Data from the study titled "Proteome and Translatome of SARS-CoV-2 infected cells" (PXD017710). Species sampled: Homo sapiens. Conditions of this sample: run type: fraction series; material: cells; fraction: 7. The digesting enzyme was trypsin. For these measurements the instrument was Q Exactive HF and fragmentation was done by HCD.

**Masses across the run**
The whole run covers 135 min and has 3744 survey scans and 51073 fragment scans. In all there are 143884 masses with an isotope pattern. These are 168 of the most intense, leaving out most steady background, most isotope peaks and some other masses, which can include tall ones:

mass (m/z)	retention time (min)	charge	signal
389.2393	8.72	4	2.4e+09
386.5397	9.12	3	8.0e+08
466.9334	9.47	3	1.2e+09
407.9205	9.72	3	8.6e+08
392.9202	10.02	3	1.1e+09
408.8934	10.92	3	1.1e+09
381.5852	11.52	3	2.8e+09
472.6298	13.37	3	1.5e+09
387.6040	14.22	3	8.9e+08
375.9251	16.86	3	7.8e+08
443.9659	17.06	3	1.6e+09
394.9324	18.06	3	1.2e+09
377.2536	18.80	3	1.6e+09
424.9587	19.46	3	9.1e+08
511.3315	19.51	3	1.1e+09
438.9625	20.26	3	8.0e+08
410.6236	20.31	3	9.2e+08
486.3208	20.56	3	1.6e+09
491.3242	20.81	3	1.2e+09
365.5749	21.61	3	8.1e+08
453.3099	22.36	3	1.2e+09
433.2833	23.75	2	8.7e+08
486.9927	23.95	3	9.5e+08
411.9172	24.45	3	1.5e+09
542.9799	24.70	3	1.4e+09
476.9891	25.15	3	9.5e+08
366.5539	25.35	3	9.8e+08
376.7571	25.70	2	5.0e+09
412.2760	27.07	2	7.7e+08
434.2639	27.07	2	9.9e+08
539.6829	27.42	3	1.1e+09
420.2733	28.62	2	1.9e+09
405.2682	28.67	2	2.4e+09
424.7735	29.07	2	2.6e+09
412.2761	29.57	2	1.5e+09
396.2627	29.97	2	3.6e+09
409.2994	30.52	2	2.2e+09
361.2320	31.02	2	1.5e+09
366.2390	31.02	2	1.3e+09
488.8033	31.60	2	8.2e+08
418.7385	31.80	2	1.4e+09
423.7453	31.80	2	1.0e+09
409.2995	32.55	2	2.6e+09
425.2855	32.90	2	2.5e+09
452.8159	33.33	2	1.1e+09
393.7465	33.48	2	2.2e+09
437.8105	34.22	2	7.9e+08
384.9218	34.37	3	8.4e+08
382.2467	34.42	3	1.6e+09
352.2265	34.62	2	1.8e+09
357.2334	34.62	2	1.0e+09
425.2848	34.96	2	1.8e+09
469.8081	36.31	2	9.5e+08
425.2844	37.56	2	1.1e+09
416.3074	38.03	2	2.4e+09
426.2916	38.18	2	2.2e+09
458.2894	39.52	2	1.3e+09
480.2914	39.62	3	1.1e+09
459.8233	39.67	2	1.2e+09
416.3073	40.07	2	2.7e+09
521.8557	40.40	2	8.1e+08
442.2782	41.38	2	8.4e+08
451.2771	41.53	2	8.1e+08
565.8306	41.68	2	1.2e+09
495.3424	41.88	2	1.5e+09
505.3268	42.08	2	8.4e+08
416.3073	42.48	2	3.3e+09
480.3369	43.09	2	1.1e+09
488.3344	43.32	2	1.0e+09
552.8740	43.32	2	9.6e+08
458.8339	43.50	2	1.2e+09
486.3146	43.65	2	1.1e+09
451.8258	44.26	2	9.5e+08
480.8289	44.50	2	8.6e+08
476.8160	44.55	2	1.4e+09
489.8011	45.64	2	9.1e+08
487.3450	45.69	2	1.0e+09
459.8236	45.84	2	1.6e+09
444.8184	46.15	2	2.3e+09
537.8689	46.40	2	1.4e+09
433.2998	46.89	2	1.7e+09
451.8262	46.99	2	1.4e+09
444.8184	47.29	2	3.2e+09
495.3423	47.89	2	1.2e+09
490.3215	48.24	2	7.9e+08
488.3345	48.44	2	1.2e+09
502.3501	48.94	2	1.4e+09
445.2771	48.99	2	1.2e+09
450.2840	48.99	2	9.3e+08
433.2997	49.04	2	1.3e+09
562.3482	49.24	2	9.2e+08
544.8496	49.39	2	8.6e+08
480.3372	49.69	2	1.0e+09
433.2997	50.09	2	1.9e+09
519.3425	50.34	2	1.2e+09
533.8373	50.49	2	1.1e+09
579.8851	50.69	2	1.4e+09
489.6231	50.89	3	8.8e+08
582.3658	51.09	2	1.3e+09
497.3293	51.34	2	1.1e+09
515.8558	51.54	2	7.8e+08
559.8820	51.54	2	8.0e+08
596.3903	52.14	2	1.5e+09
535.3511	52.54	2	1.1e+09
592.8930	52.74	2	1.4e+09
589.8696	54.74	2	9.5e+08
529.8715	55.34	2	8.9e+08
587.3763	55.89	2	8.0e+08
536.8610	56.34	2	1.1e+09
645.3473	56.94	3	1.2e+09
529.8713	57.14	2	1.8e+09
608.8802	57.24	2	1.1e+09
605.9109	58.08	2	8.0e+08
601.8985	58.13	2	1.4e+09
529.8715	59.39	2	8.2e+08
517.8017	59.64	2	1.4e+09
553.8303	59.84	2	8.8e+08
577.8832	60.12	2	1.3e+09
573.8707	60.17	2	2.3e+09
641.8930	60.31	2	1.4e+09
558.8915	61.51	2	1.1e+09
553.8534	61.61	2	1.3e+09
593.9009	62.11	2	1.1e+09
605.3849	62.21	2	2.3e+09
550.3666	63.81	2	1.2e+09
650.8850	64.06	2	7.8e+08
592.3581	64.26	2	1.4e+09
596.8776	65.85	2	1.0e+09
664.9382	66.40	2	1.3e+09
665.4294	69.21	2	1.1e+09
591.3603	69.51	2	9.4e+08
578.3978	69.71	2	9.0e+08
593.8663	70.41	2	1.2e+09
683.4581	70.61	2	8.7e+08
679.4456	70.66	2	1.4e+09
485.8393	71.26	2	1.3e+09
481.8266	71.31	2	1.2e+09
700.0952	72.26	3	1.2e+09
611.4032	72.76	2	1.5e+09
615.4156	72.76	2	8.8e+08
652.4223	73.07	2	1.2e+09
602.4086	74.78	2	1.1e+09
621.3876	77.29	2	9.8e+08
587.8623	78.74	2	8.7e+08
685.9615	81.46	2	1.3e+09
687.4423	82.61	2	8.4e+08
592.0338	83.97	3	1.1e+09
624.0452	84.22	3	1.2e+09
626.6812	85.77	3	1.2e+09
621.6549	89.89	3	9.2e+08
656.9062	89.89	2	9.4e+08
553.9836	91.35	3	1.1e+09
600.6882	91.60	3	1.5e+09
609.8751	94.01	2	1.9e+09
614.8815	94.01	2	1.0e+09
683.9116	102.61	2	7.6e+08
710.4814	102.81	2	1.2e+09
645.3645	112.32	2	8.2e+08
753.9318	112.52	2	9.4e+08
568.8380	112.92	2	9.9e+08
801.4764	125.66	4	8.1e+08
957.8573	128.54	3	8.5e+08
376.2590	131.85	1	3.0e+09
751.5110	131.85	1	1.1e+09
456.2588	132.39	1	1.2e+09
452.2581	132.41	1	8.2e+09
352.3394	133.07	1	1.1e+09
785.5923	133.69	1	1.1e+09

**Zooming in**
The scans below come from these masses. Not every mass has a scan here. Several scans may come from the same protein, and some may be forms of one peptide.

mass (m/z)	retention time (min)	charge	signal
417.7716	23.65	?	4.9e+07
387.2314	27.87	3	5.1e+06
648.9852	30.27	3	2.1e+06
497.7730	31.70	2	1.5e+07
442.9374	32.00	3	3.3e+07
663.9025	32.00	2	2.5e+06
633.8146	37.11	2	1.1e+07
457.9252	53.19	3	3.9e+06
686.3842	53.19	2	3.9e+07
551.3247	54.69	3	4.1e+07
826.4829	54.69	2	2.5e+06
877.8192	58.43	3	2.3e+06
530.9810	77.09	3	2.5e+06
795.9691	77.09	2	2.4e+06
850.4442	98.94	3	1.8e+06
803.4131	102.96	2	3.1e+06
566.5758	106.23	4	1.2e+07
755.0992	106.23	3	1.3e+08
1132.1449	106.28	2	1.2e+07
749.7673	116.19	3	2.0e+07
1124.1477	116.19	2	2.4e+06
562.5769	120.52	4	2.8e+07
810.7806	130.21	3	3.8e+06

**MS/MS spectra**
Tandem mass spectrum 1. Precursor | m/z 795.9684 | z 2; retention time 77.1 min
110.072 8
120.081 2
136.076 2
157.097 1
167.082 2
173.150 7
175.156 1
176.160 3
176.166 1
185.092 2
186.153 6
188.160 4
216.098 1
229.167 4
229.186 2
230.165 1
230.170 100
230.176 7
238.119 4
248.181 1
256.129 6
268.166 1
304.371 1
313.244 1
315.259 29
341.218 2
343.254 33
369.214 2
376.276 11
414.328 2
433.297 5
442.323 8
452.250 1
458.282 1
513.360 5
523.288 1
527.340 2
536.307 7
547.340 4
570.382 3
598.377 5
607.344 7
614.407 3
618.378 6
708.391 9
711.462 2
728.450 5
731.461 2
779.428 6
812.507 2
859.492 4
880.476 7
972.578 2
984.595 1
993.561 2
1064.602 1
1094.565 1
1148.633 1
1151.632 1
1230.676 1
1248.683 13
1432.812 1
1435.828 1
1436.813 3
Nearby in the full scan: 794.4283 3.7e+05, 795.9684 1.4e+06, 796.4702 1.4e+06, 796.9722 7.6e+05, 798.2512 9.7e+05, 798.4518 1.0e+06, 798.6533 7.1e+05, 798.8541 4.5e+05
Matched peaks: intact tag (230.170) | internal PSA-H2O (238.119) | internal PSA (256.129) | a_1 (315.259) | b_1 (343.254) | internal PSAL (369.214) | y_1 (376.276) | b_3 (527.340) | y_2 (536.307) | a_4 (570.382) | b_4 (598.377) | y_3 (607.344) | y_4 (708.391) | b_5 (711.462) | y_5 (779.428) | b_6 (812.507) | y_6 (880.476) | b_8 (984.595) | y_7 (993.561) | y_8 (1064.602) | y_9 (1151.632) | y_10-H2O (1230.676) | y_10 (1248.683)
Peptide candidates: {"[TMT6plex]-LPSALTATAC[Carbamidomethyl]K[TMT6plex]": 0.99}
Protein: La-related protein 4B (LARP4B, Q92615)

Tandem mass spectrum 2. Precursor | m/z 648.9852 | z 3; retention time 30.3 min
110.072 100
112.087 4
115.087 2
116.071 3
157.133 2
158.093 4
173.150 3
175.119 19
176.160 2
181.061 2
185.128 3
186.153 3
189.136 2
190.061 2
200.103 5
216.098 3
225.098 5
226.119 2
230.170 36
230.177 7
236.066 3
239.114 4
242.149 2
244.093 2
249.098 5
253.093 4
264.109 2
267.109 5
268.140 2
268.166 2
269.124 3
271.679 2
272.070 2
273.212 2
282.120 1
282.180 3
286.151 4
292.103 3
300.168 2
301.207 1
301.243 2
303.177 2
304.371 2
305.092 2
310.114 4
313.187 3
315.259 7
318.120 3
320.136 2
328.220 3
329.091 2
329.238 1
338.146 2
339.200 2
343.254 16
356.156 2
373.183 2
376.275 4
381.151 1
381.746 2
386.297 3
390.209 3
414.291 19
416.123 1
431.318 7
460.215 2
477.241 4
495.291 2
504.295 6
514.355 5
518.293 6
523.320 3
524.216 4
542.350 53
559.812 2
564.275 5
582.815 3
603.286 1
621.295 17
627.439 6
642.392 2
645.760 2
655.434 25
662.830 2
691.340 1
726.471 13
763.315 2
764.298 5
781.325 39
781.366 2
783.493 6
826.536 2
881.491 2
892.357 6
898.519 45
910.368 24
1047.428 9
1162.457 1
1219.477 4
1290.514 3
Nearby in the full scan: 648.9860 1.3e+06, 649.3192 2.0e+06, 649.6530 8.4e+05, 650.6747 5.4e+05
Matched peaks: imm. H (110.072) | imm. R-NH3 (112.087) | internal LA-CO (157.133) | y_1-NH3 (158.093) | y_1 (175.119) | internal LA (185.128) | internal AQ (200.103) | internal SQ (216.098) | internal DH-CO (225.098) | intact tag (230.170) | internal HE-CO (239.114) | internal QL (242.149) | internal AGD (244.093) | internal HE-H2O (249.098) | internal DH (253.093) | internal HE (267.109) | y_2-NH3 (286.151) | y_2 (303.177) | internal C[Carbamidomethyl]GS (305.092) | internal GDH (310.114) | internal AQL (313.187) | a_1 (315.259) | b_1 (343.254) | y_3-NH3 (373.183) | internal AGDH (381.151) | a_2 (386.297) | y_3 (390.209) | b_2 (414.291) | y_4-NH3 (460.215) | y_4 (477.241) | a_3 (514.355) | b_8 2+ (518.293) | y_9 2+ (524.216) | b_3 (542.350) | y_5 (564.275) | b_9 2+ (582.815) | y_6-H2O (603.286) | y_6 (621.295) | a_4 (627.439) | y_12 2+ (645.760) | b_4 (655.434) | b_10 2+ (662.830) | b_11 2+ (691.340) | b_5 (726.471) | y_7-H2O (763.315) | y_7-NH3 (764.298) | y_7 (781.325) | b_6 (783.493) | b_7-NH3 (881.491) | y_8-H2O (892.357) | b_7 (898.519) | y_8 (910.368) | y_9 (1047.428) | y_10 (1162.457) | y_11 (1219.477) | y_12 (1290.514)
Peptide candidates: {"[TMT6plex]-LAQLAGDHEC[Carbamidomethyl]GSSSQR": 0.99}
Protein: Inner nuclear membrane protein Man1 (LEMD3, Q9Y2U8)

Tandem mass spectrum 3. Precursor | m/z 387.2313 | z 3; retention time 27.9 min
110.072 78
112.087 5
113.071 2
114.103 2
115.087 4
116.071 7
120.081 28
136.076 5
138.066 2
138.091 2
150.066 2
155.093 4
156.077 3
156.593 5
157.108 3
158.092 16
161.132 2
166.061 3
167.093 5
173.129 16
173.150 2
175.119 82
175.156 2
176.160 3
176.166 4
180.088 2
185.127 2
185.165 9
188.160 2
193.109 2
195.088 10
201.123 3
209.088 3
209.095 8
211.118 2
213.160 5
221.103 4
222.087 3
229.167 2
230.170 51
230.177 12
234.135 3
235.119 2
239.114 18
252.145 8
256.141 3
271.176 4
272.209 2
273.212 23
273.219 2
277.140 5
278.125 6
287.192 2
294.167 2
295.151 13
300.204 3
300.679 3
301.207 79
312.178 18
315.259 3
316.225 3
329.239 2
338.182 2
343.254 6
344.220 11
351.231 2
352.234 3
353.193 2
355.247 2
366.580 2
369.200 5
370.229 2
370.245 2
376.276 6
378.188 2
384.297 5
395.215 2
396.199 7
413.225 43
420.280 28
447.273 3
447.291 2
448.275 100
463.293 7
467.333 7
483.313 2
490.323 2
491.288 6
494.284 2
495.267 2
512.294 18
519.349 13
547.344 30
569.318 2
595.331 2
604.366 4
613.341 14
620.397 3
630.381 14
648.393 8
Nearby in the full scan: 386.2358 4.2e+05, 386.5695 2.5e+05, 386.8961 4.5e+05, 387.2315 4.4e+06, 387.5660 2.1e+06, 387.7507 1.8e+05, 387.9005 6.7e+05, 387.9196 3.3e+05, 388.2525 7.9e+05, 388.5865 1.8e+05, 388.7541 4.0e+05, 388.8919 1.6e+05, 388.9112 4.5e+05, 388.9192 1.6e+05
Matched peaks: imm. H (110.072) | imm. R-NH3 (112.087) | imm. F (120.081) | y_2 2+ (156.593) | y_1-H2O (157.108) | y_1-NH3 (158.092) | internal VT-CO (173.129) | y_1 (175.119) | internal VT (201.123) | internal TH-CO (211.118) | internal TH-H2O (221.103) | intact tag (230.170) | internal TH (239.114) | a_1 (273.212) | y_2-H2O (294.167) | y_2-NH3 (295.151) | b_1 (301.207) | y_2 (312.178) | internal VTH (338.182) | y_3-H2O (395.215) | y_3-NH3 (396.199) | y_3 (413.225) | a_2 (420.280) | b_2 (448.275) | y_4-H2O (494.284) | y_4-NH3 (495.267) | y_4 (512.294) | a_3 (519.349) | b_3 (547.344) | y_5-H2O (595.331) | y_5 (613.341) | a_4 (620.397) | b_4-H2O (630.381) | b_4 (648.393)
Peptide candidates: {"[TMT6plex]-AFVTVTHR": 0.99}
Protein: Inner nuclear membrane protein Man1 (LEMD3, Q9Y2U8)

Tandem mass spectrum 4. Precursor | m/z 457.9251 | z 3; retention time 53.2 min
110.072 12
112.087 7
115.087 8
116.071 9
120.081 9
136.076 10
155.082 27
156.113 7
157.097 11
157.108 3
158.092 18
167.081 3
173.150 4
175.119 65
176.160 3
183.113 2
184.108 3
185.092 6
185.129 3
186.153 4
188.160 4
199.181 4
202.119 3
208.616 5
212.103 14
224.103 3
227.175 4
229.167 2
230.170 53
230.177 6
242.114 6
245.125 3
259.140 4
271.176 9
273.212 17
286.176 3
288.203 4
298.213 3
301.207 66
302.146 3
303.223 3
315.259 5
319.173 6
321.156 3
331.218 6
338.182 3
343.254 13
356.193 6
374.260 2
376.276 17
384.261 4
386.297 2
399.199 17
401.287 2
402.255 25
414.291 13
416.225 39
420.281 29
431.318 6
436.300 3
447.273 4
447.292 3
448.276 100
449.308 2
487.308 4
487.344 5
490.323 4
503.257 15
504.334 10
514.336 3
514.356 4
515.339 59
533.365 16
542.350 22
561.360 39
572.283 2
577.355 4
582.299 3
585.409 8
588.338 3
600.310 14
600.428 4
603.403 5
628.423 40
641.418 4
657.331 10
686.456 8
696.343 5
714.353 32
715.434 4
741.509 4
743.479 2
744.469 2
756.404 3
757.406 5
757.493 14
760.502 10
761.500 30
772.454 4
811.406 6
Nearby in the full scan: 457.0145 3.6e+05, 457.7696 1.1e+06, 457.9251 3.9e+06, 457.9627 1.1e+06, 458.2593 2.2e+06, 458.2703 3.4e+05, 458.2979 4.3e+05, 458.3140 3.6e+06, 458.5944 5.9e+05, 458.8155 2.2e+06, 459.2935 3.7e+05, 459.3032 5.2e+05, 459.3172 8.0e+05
Matched peaks: imm. R-NH3 (112.087) | imm. F (120.081) | internal PG (155.082) | internal PS-CO (157.097) | y_1-H2O (157.108) | y_1-NH3 (158.092) | internal PS-H2O (167.081) | y_1 (175.119) | internal PS (185.092) | y_4 2+ (208.616) | internal PGG (212.103) | internal GPS-H2O (224.103) | intact tag (230.170) | internal GPS (242.114) | y_2-NH3 (245.125) | a_1 (273.212) | b_1 (301.207) | y_3-NH3 (302.146) | y_3 (319.173) | y_4-NH3 (399.199) | y_4 (416.225) | a_2 (420.281) | b_2 (448.276) | y_5 (503.257) | a_3 (533.365) | b_3 (561.360) | y_6-H2O (582.299) | y_6 (600.310) | y_7 (657.331) | y_8-H2O (696.343) | y_8 (714.353) | b_5 (715.434) | b_6 (772.454) | y_9 (811.406)
Peptide candidates: {"[TMT6plex]-AFIPGGPSPGSR": 0.99}
Protein: Putative phospholipase B-like 2 (PLBD2, Q8NHP8)

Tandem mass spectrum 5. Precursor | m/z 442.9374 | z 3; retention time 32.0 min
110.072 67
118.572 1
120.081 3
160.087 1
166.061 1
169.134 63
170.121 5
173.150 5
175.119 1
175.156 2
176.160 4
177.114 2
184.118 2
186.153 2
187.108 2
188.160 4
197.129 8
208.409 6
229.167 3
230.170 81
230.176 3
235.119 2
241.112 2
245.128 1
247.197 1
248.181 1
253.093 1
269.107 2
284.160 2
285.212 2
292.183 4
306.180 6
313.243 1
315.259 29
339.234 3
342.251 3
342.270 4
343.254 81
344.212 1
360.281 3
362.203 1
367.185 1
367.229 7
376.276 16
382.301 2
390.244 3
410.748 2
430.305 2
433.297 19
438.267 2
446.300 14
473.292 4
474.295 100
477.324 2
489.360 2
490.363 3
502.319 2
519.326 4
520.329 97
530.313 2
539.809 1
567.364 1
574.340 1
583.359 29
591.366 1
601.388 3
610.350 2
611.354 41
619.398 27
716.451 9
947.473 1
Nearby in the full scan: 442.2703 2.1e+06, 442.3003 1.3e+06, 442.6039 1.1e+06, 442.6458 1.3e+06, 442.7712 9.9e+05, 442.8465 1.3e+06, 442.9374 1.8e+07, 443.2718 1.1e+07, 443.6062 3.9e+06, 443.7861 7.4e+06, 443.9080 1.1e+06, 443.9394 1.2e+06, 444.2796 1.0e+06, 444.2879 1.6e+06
Matched peaks: imm. H (110.072) | internal PV-CO (169.134) | internal VS (187.108) | internal PV (197.129) | intact tag (230.170) | internal HP (235.119) | internal MH-CO (241.112) | internal MH (269.107) | internal PVS (284.160) | b_3 2+ (306.180) | a_1 (315.259) | b_1 (343.254) | y_1 (376.276) | y_2 (433.297) | a_2 (446.300) | b_2 (474.295) | y_3-H2O (502.319) | y_3 (520.329) | a_3 (583.359) | y_4-H2O (601.388) | b_3 (611.354) | y_4 (619.398) | y_5 (716.451)
Peptide candidates: {"[TMT6plex]-IMHPVSGK[TMT6plex]": 0.99}
Protein: ADP-ribose pyrophosphatase, mitochondrial (NUDT9, Q9BW91)

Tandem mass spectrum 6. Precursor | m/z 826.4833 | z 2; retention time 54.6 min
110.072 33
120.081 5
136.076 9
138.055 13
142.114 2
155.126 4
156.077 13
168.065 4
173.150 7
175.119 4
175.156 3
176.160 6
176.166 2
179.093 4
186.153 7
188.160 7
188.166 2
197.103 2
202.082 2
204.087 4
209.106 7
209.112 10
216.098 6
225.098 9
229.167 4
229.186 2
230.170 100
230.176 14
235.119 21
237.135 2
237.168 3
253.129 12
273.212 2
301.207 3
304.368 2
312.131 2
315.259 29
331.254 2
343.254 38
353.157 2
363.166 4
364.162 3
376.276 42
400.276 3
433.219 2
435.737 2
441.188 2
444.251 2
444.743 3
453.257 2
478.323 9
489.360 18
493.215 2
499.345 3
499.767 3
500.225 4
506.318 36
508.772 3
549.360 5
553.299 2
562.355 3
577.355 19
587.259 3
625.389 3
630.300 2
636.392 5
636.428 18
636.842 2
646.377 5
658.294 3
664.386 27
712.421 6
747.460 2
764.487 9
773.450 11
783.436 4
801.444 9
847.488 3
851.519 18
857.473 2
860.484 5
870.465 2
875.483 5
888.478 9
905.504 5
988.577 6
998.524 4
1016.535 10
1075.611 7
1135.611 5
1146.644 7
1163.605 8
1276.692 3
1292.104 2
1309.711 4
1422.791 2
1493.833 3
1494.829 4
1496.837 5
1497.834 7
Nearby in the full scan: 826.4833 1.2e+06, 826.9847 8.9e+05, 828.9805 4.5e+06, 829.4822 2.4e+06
Matched peaks: imm. H (110.072) | imm. F (120.081) | imm. Y (136.076) | internal SH-CO (197.103) | internal SQ (216.098) | internal SH (225.098) | intact tag (230.170) | internal SHS (312.131) | a_1 (315.259) | b_1 (343.254) | internal HSQ (353.157) | internal SQF (363.166) | y_1 (376.276) | b_6-H2O 2+ (435.737) | b_6 2+ (444.743) | a_2 (478.323) | y_2 (489.360) | b_7-H2O 2+ (499.767) | internal HSQF (500.225) | b_2 (506.318) | b_7 2+ (508.772) | a_3 (549.360) | b_3 (577.355) | a_4 (636.392) | y_3 (636.428) | b_4-H2O (646.377) | b_4 (664.386) | y_4-NH3 (747.460) | y_4 (764.487) | a_5 (773.450) | b_5-H2O (783.436) | b_5 (801.444) | y_5 (851.519) | a_6 (860.484) | b_6-H2O (870.465) | b_6 (888.478) | y_6 (988.577) | b_7-H2O (998.524) | b_7 (1016.535) | y_7 (1075.611) | a_8 (1135.611) | y_8 (1146.644) | b_8 (1163.605) | b_9 (1276.692) | y_9 (1309.711)
Peptide candidates: {"[TMT6plex]-LYASHSQFIK[TMT6plex]": 0.99}
Protein: ADP-ribose pyrophosphatase, mitochondrial (NUDT9, Q9BW91)

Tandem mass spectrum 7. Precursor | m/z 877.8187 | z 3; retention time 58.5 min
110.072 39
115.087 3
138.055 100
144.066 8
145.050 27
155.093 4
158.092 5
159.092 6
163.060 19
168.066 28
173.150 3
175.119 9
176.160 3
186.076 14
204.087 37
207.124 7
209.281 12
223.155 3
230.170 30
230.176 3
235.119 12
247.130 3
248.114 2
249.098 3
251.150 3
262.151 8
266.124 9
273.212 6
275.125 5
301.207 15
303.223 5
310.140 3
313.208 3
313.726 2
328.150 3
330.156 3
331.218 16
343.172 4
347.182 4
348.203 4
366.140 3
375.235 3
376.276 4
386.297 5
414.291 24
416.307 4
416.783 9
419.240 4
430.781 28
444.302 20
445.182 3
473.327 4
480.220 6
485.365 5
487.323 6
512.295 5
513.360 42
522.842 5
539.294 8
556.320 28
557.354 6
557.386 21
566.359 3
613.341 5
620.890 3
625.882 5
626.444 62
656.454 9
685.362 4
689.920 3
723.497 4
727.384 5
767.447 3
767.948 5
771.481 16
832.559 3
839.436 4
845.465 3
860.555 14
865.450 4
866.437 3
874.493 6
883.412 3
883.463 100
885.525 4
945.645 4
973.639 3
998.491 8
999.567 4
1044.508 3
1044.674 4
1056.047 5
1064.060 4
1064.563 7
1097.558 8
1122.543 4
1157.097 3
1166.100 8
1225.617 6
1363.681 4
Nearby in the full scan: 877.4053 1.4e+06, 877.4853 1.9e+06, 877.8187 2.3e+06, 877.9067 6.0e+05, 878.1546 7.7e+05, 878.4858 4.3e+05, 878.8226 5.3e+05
Matched peaks: no assignments
Peptide candidates: none found

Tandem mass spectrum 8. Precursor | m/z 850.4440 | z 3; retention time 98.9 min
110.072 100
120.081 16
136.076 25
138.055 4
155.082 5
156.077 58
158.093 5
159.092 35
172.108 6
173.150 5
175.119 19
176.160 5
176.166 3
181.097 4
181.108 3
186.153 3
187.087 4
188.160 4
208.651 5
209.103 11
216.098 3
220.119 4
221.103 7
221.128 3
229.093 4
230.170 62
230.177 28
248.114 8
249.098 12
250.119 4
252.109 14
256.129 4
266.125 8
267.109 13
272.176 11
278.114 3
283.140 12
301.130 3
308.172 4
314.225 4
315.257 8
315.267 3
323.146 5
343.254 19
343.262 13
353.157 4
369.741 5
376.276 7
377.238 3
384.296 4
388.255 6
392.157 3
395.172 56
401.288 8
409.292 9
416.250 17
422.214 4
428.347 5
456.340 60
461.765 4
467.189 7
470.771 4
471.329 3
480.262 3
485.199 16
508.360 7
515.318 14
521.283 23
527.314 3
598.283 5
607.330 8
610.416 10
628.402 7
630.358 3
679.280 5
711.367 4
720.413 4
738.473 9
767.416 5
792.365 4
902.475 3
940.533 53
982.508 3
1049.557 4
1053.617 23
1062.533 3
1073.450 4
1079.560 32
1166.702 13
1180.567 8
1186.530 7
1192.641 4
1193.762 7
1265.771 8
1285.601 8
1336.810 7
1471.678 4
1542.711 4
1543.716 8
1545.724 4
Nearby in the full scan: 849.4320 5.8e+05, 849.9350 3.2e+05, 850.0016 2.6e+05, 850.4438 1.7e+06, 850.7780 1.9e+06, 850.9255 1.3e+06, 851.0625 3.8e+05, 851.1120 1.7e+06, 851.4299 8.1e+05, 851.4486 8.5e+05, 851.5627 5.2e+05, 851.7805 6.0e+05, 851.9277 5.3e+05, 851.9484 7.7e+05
Matched peaks: imm. H (110.072) | imm. Y (136.076) | y_1 (156.077) | imm. W (159.092) | intact tag (230.170) | y_2-H2O (266.125) | y_2-NH3 (267.109) | internal PGQ (283.140) | internal VAH (308.172) | a_1 (315.257) | internal AHN (323.146) | b_1 (343.254) | internal HNT (353.157) | internal NNY (392.157) | internal VAHN (422.214) | a_2 (428.347) | b_2 (456.340) | internal PGQSD (485.199) | internal PGQSDL (598.283) | b_4 (610.416) | b_5 (738.473) | b_7 (940.533) | b_8 (1053.617) | b_9 (1166.702) | b_10 (1265.771) | b_11 (1336.810)
Peptide candidates: {"[TMT6plex]-LLPGQSDLLVAHNTWNNYQH": 0.99}
Protein: Putative phospholipase B-like 2 (PLBD2, Q8NHP8)

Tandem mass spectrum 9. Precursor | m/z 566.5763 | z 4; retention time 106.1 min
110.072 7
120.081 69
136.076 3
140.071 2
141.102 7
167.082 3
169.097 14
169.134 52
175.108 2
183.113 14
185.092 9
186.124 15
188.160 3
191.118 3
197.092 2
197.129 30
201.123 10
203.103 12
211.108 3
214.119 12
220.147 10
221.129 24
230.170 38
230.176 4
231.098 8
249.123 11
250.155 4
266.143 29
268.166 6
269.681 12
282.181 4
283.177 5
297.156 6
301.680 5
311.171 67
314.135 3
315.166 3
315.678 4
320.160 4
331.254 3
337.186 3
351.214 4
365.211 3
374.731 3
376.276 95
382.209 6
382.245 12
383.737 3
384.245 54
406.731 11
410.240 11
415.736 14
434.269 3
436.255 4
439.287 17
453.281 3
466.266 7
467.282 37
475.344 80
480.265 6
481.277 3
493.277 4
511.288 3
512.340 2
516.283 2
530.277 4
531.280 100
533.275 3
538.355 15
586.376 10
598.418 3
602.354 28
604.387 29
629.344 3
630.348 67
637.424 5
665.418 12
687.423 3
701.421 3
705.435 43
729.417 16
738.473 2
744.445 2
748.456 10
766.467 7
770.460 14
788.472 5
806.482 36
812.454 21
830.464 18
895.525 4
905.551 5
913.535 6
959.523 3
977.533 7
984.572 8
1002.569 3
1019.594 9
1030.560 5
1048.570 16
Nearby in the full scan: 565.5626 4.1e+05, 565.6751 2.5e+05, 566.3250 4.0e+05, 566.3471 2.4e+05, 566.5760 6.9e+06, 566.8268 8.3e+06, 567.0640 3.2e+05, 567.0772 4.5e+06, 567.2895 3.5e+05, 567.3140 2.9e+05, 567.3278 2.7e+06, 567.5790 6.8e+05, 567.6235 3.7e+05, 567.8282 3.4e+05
Matched peaks: imm. F (120.081) | internal AP-CO (141.102) | internal AP (169.097) | internal PV-CO (169.134) | internal TT-CO (175.108) | internal VT-H2O (183.113) | internal TT-H2O (185.092) | internal VN-CO (186.124) | internal PV (197.129) | internal VT (201.123) | internal TT (203.103) | internal VN (214.119) | internal TF-CO (221.129) | intact tag (230.170) | internal TE (231.098) | internal TF (249.123) | internal APV (268.166) | internal NVT-H2O (297.156) | internal PVN (311.171) | internal NVT (315.166) | internal TFA (320.160) | y_1 (376.276) | internal APVN (382.209) | b_2 (384.245) | internal PVNV (410.240) | y_6 2+ (453.281) | b_3-CH4SO (467.282) | y_2 (475.344) | internal PVNVT (511.288) | b_3 (531.280) | y_3-H2O (586.376) | a_4 (602.354) | y_3 (604.387) | b_4 (630.348) | b_5-CH4SO (665.418) | y_4-H2O (687.423) | a_5 (701.421) | y_4 (705.435) | b_5 (729.417) | b_6-CH4SO (766.467) | y_5-H2O (788.472) | y_5 (806.482) | b_6-H2O (812.454) | b_6 (830.464) | y_6 (905.551) | b_7-CH4SO (913.535) | b_7-H2O (959.523) | b_7 (977.533) | b_8-CH4SO (984.572) | y_7-NH3 (1002.569) | y_7 (1019.594) | b_8-H2O (1030.560) | b_8 (1048.570)
Peptide candidates: {"[TMT6plex]-PGM[Oxidation]VVTFAPVNVTTEVK[TMT6plex]": 0.95}
Protein: Elongation factor 1-alpha 1 (EEF1A1, P68104) (or a close relative)

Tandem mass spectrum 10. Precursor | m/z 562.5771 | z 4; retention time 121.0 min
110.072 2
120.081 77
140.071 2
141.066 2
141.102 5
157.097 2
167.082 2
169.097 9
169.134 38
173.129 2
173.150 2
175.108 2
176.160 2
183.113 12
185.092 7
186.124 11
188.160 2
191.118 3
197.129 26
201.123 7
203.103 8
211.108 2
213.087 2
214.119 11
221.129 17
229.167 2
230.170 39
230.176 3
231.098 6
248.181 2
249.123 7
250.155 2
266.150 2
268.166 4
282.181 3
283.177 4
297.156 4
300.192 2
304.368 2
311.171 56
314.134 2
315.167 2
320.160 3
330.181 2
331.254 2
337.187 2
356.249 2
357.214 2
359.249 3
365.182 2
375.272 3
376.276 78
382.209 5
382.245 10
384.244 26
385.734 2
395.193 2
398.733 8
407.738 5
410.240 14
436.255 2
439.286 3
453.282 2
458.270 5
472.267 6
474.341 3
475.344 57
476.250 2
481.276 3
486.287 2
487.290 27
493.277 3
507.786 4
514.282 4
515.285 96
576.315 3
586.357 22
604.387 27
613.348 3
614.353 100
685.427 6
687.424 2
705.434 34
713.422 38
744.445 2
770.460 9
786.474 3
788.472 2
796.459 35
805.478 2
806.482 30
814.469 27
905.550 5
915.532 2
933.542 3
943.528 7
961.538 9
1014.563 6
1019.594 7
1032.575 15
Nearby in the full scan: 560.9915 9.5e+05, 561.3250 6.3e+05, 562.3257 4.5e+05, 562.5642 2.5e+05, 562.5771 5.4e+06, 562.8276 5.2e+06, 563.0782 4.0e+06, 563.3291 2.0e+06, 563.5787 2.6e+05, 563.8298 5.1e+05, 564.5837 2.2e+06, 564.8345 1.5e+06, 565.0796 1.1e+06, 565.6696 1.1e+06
Relative to scan 9, this peptide measures about 16.00 Da lighter. Shared peaks include that scan's y_1, y_2, y_3, y_4, y_5, y_6, y_6 2+ and y_7. Shifted by that mass: scan 9's b_3 to 515.285, b_4 to 614.353, b_5 to 713.422, b_6 to 814.469, b_7 to 961.538.
Matched peaks: imm. F (120.081) | internal AP-CO (141.102) | internal AP (169.097) | internal PV-CO (169.134) | internal VT-CO (173.129) | internal TT-CO (175.108) | internal VT-H2O (183.113) | internal TT-H2O (185.092) | internal VN-CO (186.124) | internal PV (197.129) | internal VT (201.123) | internal TT (203.103) | internal TE-H2O (213.087) | internal VN (214.119) | internal TF-CO (221.129) | intact tag (230.170) | internal TE (231.098) | internal TF (249.123) | internal APV (268.166) | internal VVT-H2O (282.181) | internal NVT-H2O (297.156) | internal VVT (300.192) | internal PVN (311.171) | internal NVT (315.167) | internal TFA (320.160) | a_2 (356.249) | y_1-NH3 (359.249) | y_1 (376.276) | internal APVN (382.209) | b_2 (384.244) | internal PVNV (410.240) | y_6 2+ (453.282) | y_2 (475.344) | a_3 (487.290) | b_3 (515.285) | a_4 (586.357) | y_3 (604.387) | b_4 (614.353) | a_5 (685.427) | y_4-H2O (687.424) | y_4 (705.434) | b_5 (713.422) | a_6 (786.474) | y_5-H2O (788.472) | b_6-H2O (796.459) | y_5 (806.482) | b_6 (814.469) | y_6 (905.550) | a_7 (933.542) | b_7-H2O (943.528) | b_7 (961.538) | b_8-H2O (1014.563) | y_7 (1019.594) | b_8 (1032.575)
Peptide candidates: {"[TMT6plex]-PGMVVTFAPVNVTTEVK[TMT6plex]": 0.99}
Protein: Elongation factor 1-alpha 1 (EEF1A1, P68104) (or a close relative)

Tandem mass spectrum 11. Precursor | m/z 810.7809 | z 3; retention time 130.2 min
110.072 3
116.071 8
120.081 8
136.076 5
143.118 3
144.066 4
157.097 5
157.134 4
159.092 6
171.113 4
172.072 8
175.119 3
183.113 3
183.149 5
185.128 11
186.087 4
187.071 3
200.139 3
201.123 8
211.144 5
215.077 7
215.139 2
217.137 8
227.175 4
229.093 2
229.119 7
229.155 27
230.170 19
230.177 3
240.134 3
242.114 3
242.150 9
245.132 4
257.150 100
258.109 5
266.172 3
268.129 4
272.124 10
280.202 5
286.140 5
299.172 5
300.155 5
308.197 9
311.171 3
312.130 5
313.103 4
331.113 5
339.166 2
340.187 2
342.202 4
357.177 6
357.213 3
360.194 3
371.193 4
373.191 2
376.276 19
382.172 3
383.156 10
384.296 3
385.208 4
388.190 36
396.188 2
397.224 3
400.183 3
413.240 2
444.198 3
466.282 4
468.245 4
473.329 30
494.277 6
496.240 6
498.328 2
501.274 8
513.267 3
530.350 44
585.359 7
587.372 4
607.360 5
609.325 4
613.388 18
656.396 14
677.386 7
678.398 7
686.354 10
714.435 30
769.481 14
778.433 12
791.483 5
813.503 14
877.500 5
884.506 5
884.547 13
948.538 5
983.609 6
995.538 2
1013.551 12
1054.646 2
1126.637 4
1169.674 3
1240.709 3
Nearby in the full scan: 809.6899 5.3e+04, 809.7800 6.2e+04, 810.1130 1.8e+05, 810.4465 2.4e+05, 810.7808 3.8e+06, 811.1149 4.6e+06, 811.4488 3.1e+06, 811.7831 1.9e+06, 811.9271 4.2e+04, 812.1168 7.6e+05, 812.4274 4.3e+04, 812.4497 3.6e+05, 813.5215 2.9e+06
Matched peaks: no assignments
Peptide candidates: none found

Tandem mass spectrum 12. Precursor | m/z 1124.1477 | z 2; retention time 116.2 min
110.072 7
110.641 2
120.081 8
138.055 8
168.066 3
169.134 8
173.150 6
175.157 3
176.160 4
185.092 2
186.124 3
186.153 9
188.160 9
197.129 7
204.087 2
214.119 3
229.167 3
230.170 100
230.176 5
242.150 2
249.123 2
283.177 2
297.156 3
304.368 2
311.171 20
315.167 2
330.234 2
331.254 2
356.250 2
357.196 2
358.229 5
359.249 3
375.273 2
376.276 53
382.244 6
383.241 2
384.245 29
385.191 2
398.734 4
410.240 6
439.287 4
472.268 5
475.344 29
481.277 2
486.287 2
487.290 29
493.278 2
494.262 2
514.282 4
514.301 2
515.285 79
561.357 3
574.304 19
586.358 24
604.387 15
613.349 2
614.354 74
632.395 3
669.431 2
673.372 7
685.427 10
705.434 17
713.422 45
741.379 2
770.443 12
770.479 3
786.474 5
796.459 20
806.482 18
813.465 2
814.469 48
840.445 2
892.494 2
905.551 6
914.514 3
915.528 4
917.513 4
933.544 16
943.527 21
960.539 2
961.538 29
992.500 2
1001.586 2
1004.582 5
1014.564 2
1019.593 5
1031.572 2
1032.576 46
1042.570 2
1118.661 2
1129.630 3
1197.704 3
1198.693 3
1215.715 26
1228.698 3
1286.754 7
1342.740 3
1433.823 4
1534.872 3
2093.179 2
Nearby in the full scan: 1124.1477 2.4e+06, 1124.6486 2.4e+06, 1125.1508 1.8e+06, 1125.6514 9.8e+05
The same neutral mass as scan 10, in a different charge state, but 5 min earlier. Shared peaks include scan 10's b_8, y_1, y_2, y_3, y_4, y_5, y_6 and y_7.
Matched peaks: imm. F (120.081) | internal PV-CO (169.134) | internal VN-CO (186.124) | internal PV (197.129) | internal VN (214.119) | intact tag (230.170) | internal TF (249.123) | internal NVT-H2O (297.156) | internal PVN (311.171) | internal NVT (315.167) | a_2 (356.250) | y_1-NH3 (359.249) | y_1 (376.276) | b_2 (384.245) | internal PVNV (410.240) | y_2 (475.344) | a_3 (487.290) | b_3 (515.285) | a_4 (586.358) | y_3 (604.387) | b_4 (614.354) | a_5 (685.427) | y_4 (705.434) | b_5 (713.422) | a_6 (786.474) | b_6-H2O (796.459) | y_5 (806.482) | b_6 (814.469) | y_6 (905.551) | a_7 (933.544) | b_7-H2O (943.527) | b_7 (961.538) | y_7-H2O (1001.586) | a_8 (1004.582) | b_8-H2O (1014.564) | y_7 (1019.593) | b_8 (1032.576) | y_8 (1118.661) | b_9 (1129.630) | y_9-H2O (1197.704) | y_9-NH3 (1198.693) | y_9 (1215.715) | b_10 (1228.698) | y_10 (1286.754) | b_11 (1342.740) | y_11 (1433.823) | y_12 (1534.872)
Peptide candidates: {"[TMT6plex]-PGMVVTFAPVNVTTEVK[TMT6plex]": 0.99}
Protein: Elongation factor 1-alpha 1 (EEF1A1, P68104) (or a close relative)

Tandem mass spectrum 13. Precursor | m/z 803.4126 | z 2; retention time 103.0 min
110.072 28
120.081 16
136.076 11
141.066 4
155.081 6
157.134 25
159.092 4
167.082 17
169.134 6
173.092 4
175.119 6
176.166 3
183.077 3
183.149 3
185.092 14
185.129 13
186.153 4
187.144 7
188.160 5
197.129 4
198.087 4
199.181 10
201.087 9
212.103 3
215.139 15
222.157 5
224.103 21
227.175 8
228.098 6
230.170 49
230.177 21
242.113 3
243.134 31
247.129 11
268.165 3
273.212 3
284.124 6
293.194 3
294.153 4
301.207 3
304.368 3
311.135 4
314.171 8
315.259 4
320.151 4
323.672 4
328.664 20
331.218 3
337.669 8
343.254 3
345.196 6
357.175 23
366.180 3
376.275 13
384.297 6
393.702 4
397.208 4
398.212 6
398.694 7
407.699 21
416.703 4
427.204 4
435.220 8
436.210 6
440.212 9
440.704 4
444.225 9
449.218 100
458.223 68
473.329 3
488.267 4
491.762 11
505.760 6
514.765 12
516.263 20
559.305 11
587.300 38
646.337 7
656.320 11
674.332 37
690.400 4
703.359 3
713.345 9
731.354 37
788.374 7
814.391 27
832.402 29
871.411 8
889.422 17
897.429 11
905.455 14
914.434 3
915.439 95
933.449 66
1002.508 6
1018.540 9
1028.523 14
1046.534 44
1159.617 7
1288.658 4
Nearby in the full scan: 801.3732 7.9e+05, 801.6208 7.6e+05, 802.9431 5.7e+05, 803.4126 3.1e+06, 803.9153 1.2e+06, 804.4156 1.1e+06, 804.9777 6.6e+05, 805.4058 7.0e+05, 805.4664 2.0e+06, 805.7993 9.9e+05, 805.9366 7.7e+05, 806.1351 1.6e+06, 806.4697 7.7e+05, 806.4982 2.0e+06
Matched peaks: intact tag (230.170) | y_2 (247.129) | internal LEA (314.171) | b_1 (345.196) | a_3 (488.267) | b_3 (516.263) | a_4 (559.305) | b_4 (587.300) | a_5 (646.337) | b_5-H2O (656.320) | b_5 (674.332) | a_6 (703.359) | b_6-H2O (713.345) | b_6 (731.354) | b_7-H2O (814.391) | b_7 (832.402) | a_8 (905.455) | b_8-H2O (915.439) | b_8 (933.449) | a_9 (1018.540) | b_9-H2O (1028.523) | b_9 (1046.534) | b_10 (1159.617) | b_11 (1288.658)
Peptide candidates: {"[TMT6plex]-DGNASGTTLLEALD": 0.99}
Protein: Elongation factor 1-alpha 1 (EEF1A1, P68104) (or a close relative)

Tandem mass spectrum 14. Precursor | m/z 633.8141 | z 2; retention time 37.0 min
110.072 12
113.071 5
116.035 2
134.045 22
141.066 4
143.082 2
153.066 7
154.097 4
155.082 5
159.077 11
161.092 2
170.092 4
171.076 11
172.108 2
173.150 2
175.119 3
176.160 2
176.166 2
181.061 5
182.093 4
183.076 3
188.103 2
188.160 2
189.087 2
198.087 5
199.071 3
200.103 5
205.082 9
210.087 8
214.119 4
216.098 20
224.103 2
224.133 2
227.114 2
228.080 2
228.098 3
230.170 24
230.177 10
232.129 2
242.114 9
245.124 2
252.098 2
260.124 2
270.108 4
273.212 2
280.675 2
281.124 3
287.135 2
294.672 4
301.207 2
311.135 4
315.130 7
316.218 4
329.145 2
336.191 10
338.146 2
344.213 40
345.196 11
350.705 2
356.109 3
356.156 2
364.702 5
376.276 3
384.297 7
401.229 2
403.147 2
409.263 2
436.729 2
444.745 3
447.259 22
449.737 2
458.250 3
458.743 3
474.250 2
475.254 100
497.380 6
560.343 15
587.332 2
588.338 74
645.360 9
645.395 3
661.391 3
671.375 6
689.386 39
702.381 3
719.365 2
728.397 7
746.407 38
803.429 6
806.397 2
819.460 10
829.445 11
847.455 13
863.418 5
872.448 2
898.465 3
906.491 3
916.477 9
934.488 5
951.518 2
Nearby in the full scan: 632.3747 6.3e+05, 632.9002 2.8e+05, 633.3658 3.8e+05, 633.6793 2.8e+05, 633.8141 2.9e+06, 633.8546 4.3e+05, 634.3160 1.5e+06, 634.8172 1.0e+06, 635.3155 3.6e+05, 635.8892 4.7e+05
Matched peaks: y_1-H2O (116.035) | y_1 (134.045) | internal TG-H2O (141.066) | internal TG (159.077) | internal TS-CO (161.092) | internal TS-H2O (171.076) | internal QA-CO (172.108) | internal SQ-CO (188.103) | internal TS (189.087) | internal SQ-H2O (198.087) | internal QA (200.103) | y_2 (205.082) | internal SQ (216.098) | intact tag (230.170) | internal TGT-H2O (242.114) | internal TGT (260.124) | internal SQA (287.135) | y_3-H2O (315.130) | a_1 (316.218) | b_1 (344.213) | y_4-NH3 (403.147) | a_2 (447.259) | b_2 (475.254) | a_3 (560.343) | b_3 (588.338) | a_4 (661.391) | b_4-H2O (671.375) | b_4 (689.386) | b_5-H2O (728.397) | b_5 (746.407) | a_6 (819.460) | b_6-H2O (829.445) | b_6 (847.455) | a_7 (906.491) | b_7-H2O (916.477) | b_7 (934.488)
Peptide candidates: {"[TMT6plex]-NMITGTSQAD": 0.99}
Protein: Elongation factor 1-alpha 1 (EEF1A1, P68104) (or a close relative)

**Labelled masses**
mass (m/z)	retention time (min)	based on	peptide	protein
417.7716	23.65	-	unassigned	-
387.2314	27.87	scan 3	[TMT6plex]-AFVTVTHR	LEMD3
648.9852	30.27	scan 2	[TMT6plex]-LAQLAGDHEC[Carbamidomethyl]GSSSQR	LEMD3
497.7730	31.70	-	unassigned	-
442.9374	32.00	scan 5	[TMT6plex]-IMHPVSGK[TMT6plex]	NUDT9
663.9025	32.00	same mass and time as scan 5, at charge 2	[TMT6plex]-IMHPVSGK[TMT6plex]	NUDT9
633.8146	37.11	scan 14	[TMT6plex]-NMITGTSQAD	EEF1A1 (or a close relative)
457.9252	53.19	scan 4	[TMT6plex]-AFIPGGPSPGSR	PLBD2
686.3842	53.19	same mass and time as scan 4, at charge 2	[TMT6plex]-AFIPGGPSPGSR	PLBD2
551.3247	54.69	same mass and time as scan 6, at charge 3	[TMT6plex]-LYASHSQFIK[TMT6plex]	NUDT9
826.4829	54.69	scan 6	[TMT6plex]-LYASHSQFIK[TMT6plex]	NUDT9
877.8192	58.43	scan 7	unassigned	-
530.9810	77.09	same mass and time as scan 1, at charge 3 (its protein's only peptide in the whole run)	[TMT6plex]-LPSALTATAC[Carbamidomethyl]K[TMT6plex]	LARP4B (rests on one peptide)
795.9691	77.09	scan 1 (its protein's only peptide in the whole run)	[TMT6plex]-LPSALTATAC[Carbamidomethyl]K[TMT6plex]	LARP4B (rests on one peptide)
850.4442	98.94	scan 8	[TMT6plex]-LLPGQSDLLVAHNTWNNYQH	PLBD2
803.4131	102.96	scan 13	[TMT6plex]-DGNASGTTLLEALD	EEF1A1 (or a close relative)
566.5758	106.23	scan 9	[TMT6plex]-PGM[Oxidation]VVTFAPVNVTTEVK[TMT6plex]	EEF1A1 (or a close relative)
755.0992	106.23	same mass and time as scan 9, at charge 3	[TMT6plex]-PGM[Oxidation]VVTFAPVNVTTEVK[TMT6plex]	EEF1A1 (or a close relative)
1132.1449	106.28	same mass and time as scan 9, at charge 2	[TMT6plex]-PGM[Oxidation]VVTFAPVNVTTEVK[TMT6plex]	EEF1A1 (or a close relative)
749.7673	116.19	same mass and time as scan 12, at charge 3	[TMT6plex]-PGMVVTFAPVNVTTEVK[TMT6plex]	EEF1A1 (or a close relative)
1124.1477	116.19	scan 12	[TMT6plex]-PGMVVTFAPVNVTTEVK[TMT6plex]	EEF1A1 (or a close relative)
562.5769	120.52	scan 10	[TMT6plex]-PGMVVTFAPVNVTTEVK[TMT6plex]	EEF1A1 (or a close relative)
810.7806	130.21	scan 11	unassigned	-

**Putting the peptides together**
- Scans 2 and 3: 2 peptides of Inner nuclear membrane protein Man1 (LEMD3, Q9Y2U8). These scans cover residues 538-553 and 627-634 of its 911 residues.
- Scans 4 and 8: 2 peptides of Putative phospholipase B-like 2 (PLBD2, Q8NHP8). These scans cover residues 250-269 and 385-396 of its 589 residues.
- Scans 5 and 6: 2 peptides of ADP-ribose pyrophosphatase, mitochondrial (NUDT9, Q9BW91). These scans cover residues 187-194 and 320-329 of its 350 residues.
- Scans 9, 10, 12, 13 and 14: 3 peptides of Elongation factor 1-alpha 1 (EEF1A1, P68104). These scans cover residues 101-110, 220-233 and 274-290 of its 462 residues. Each could also come from a close relative.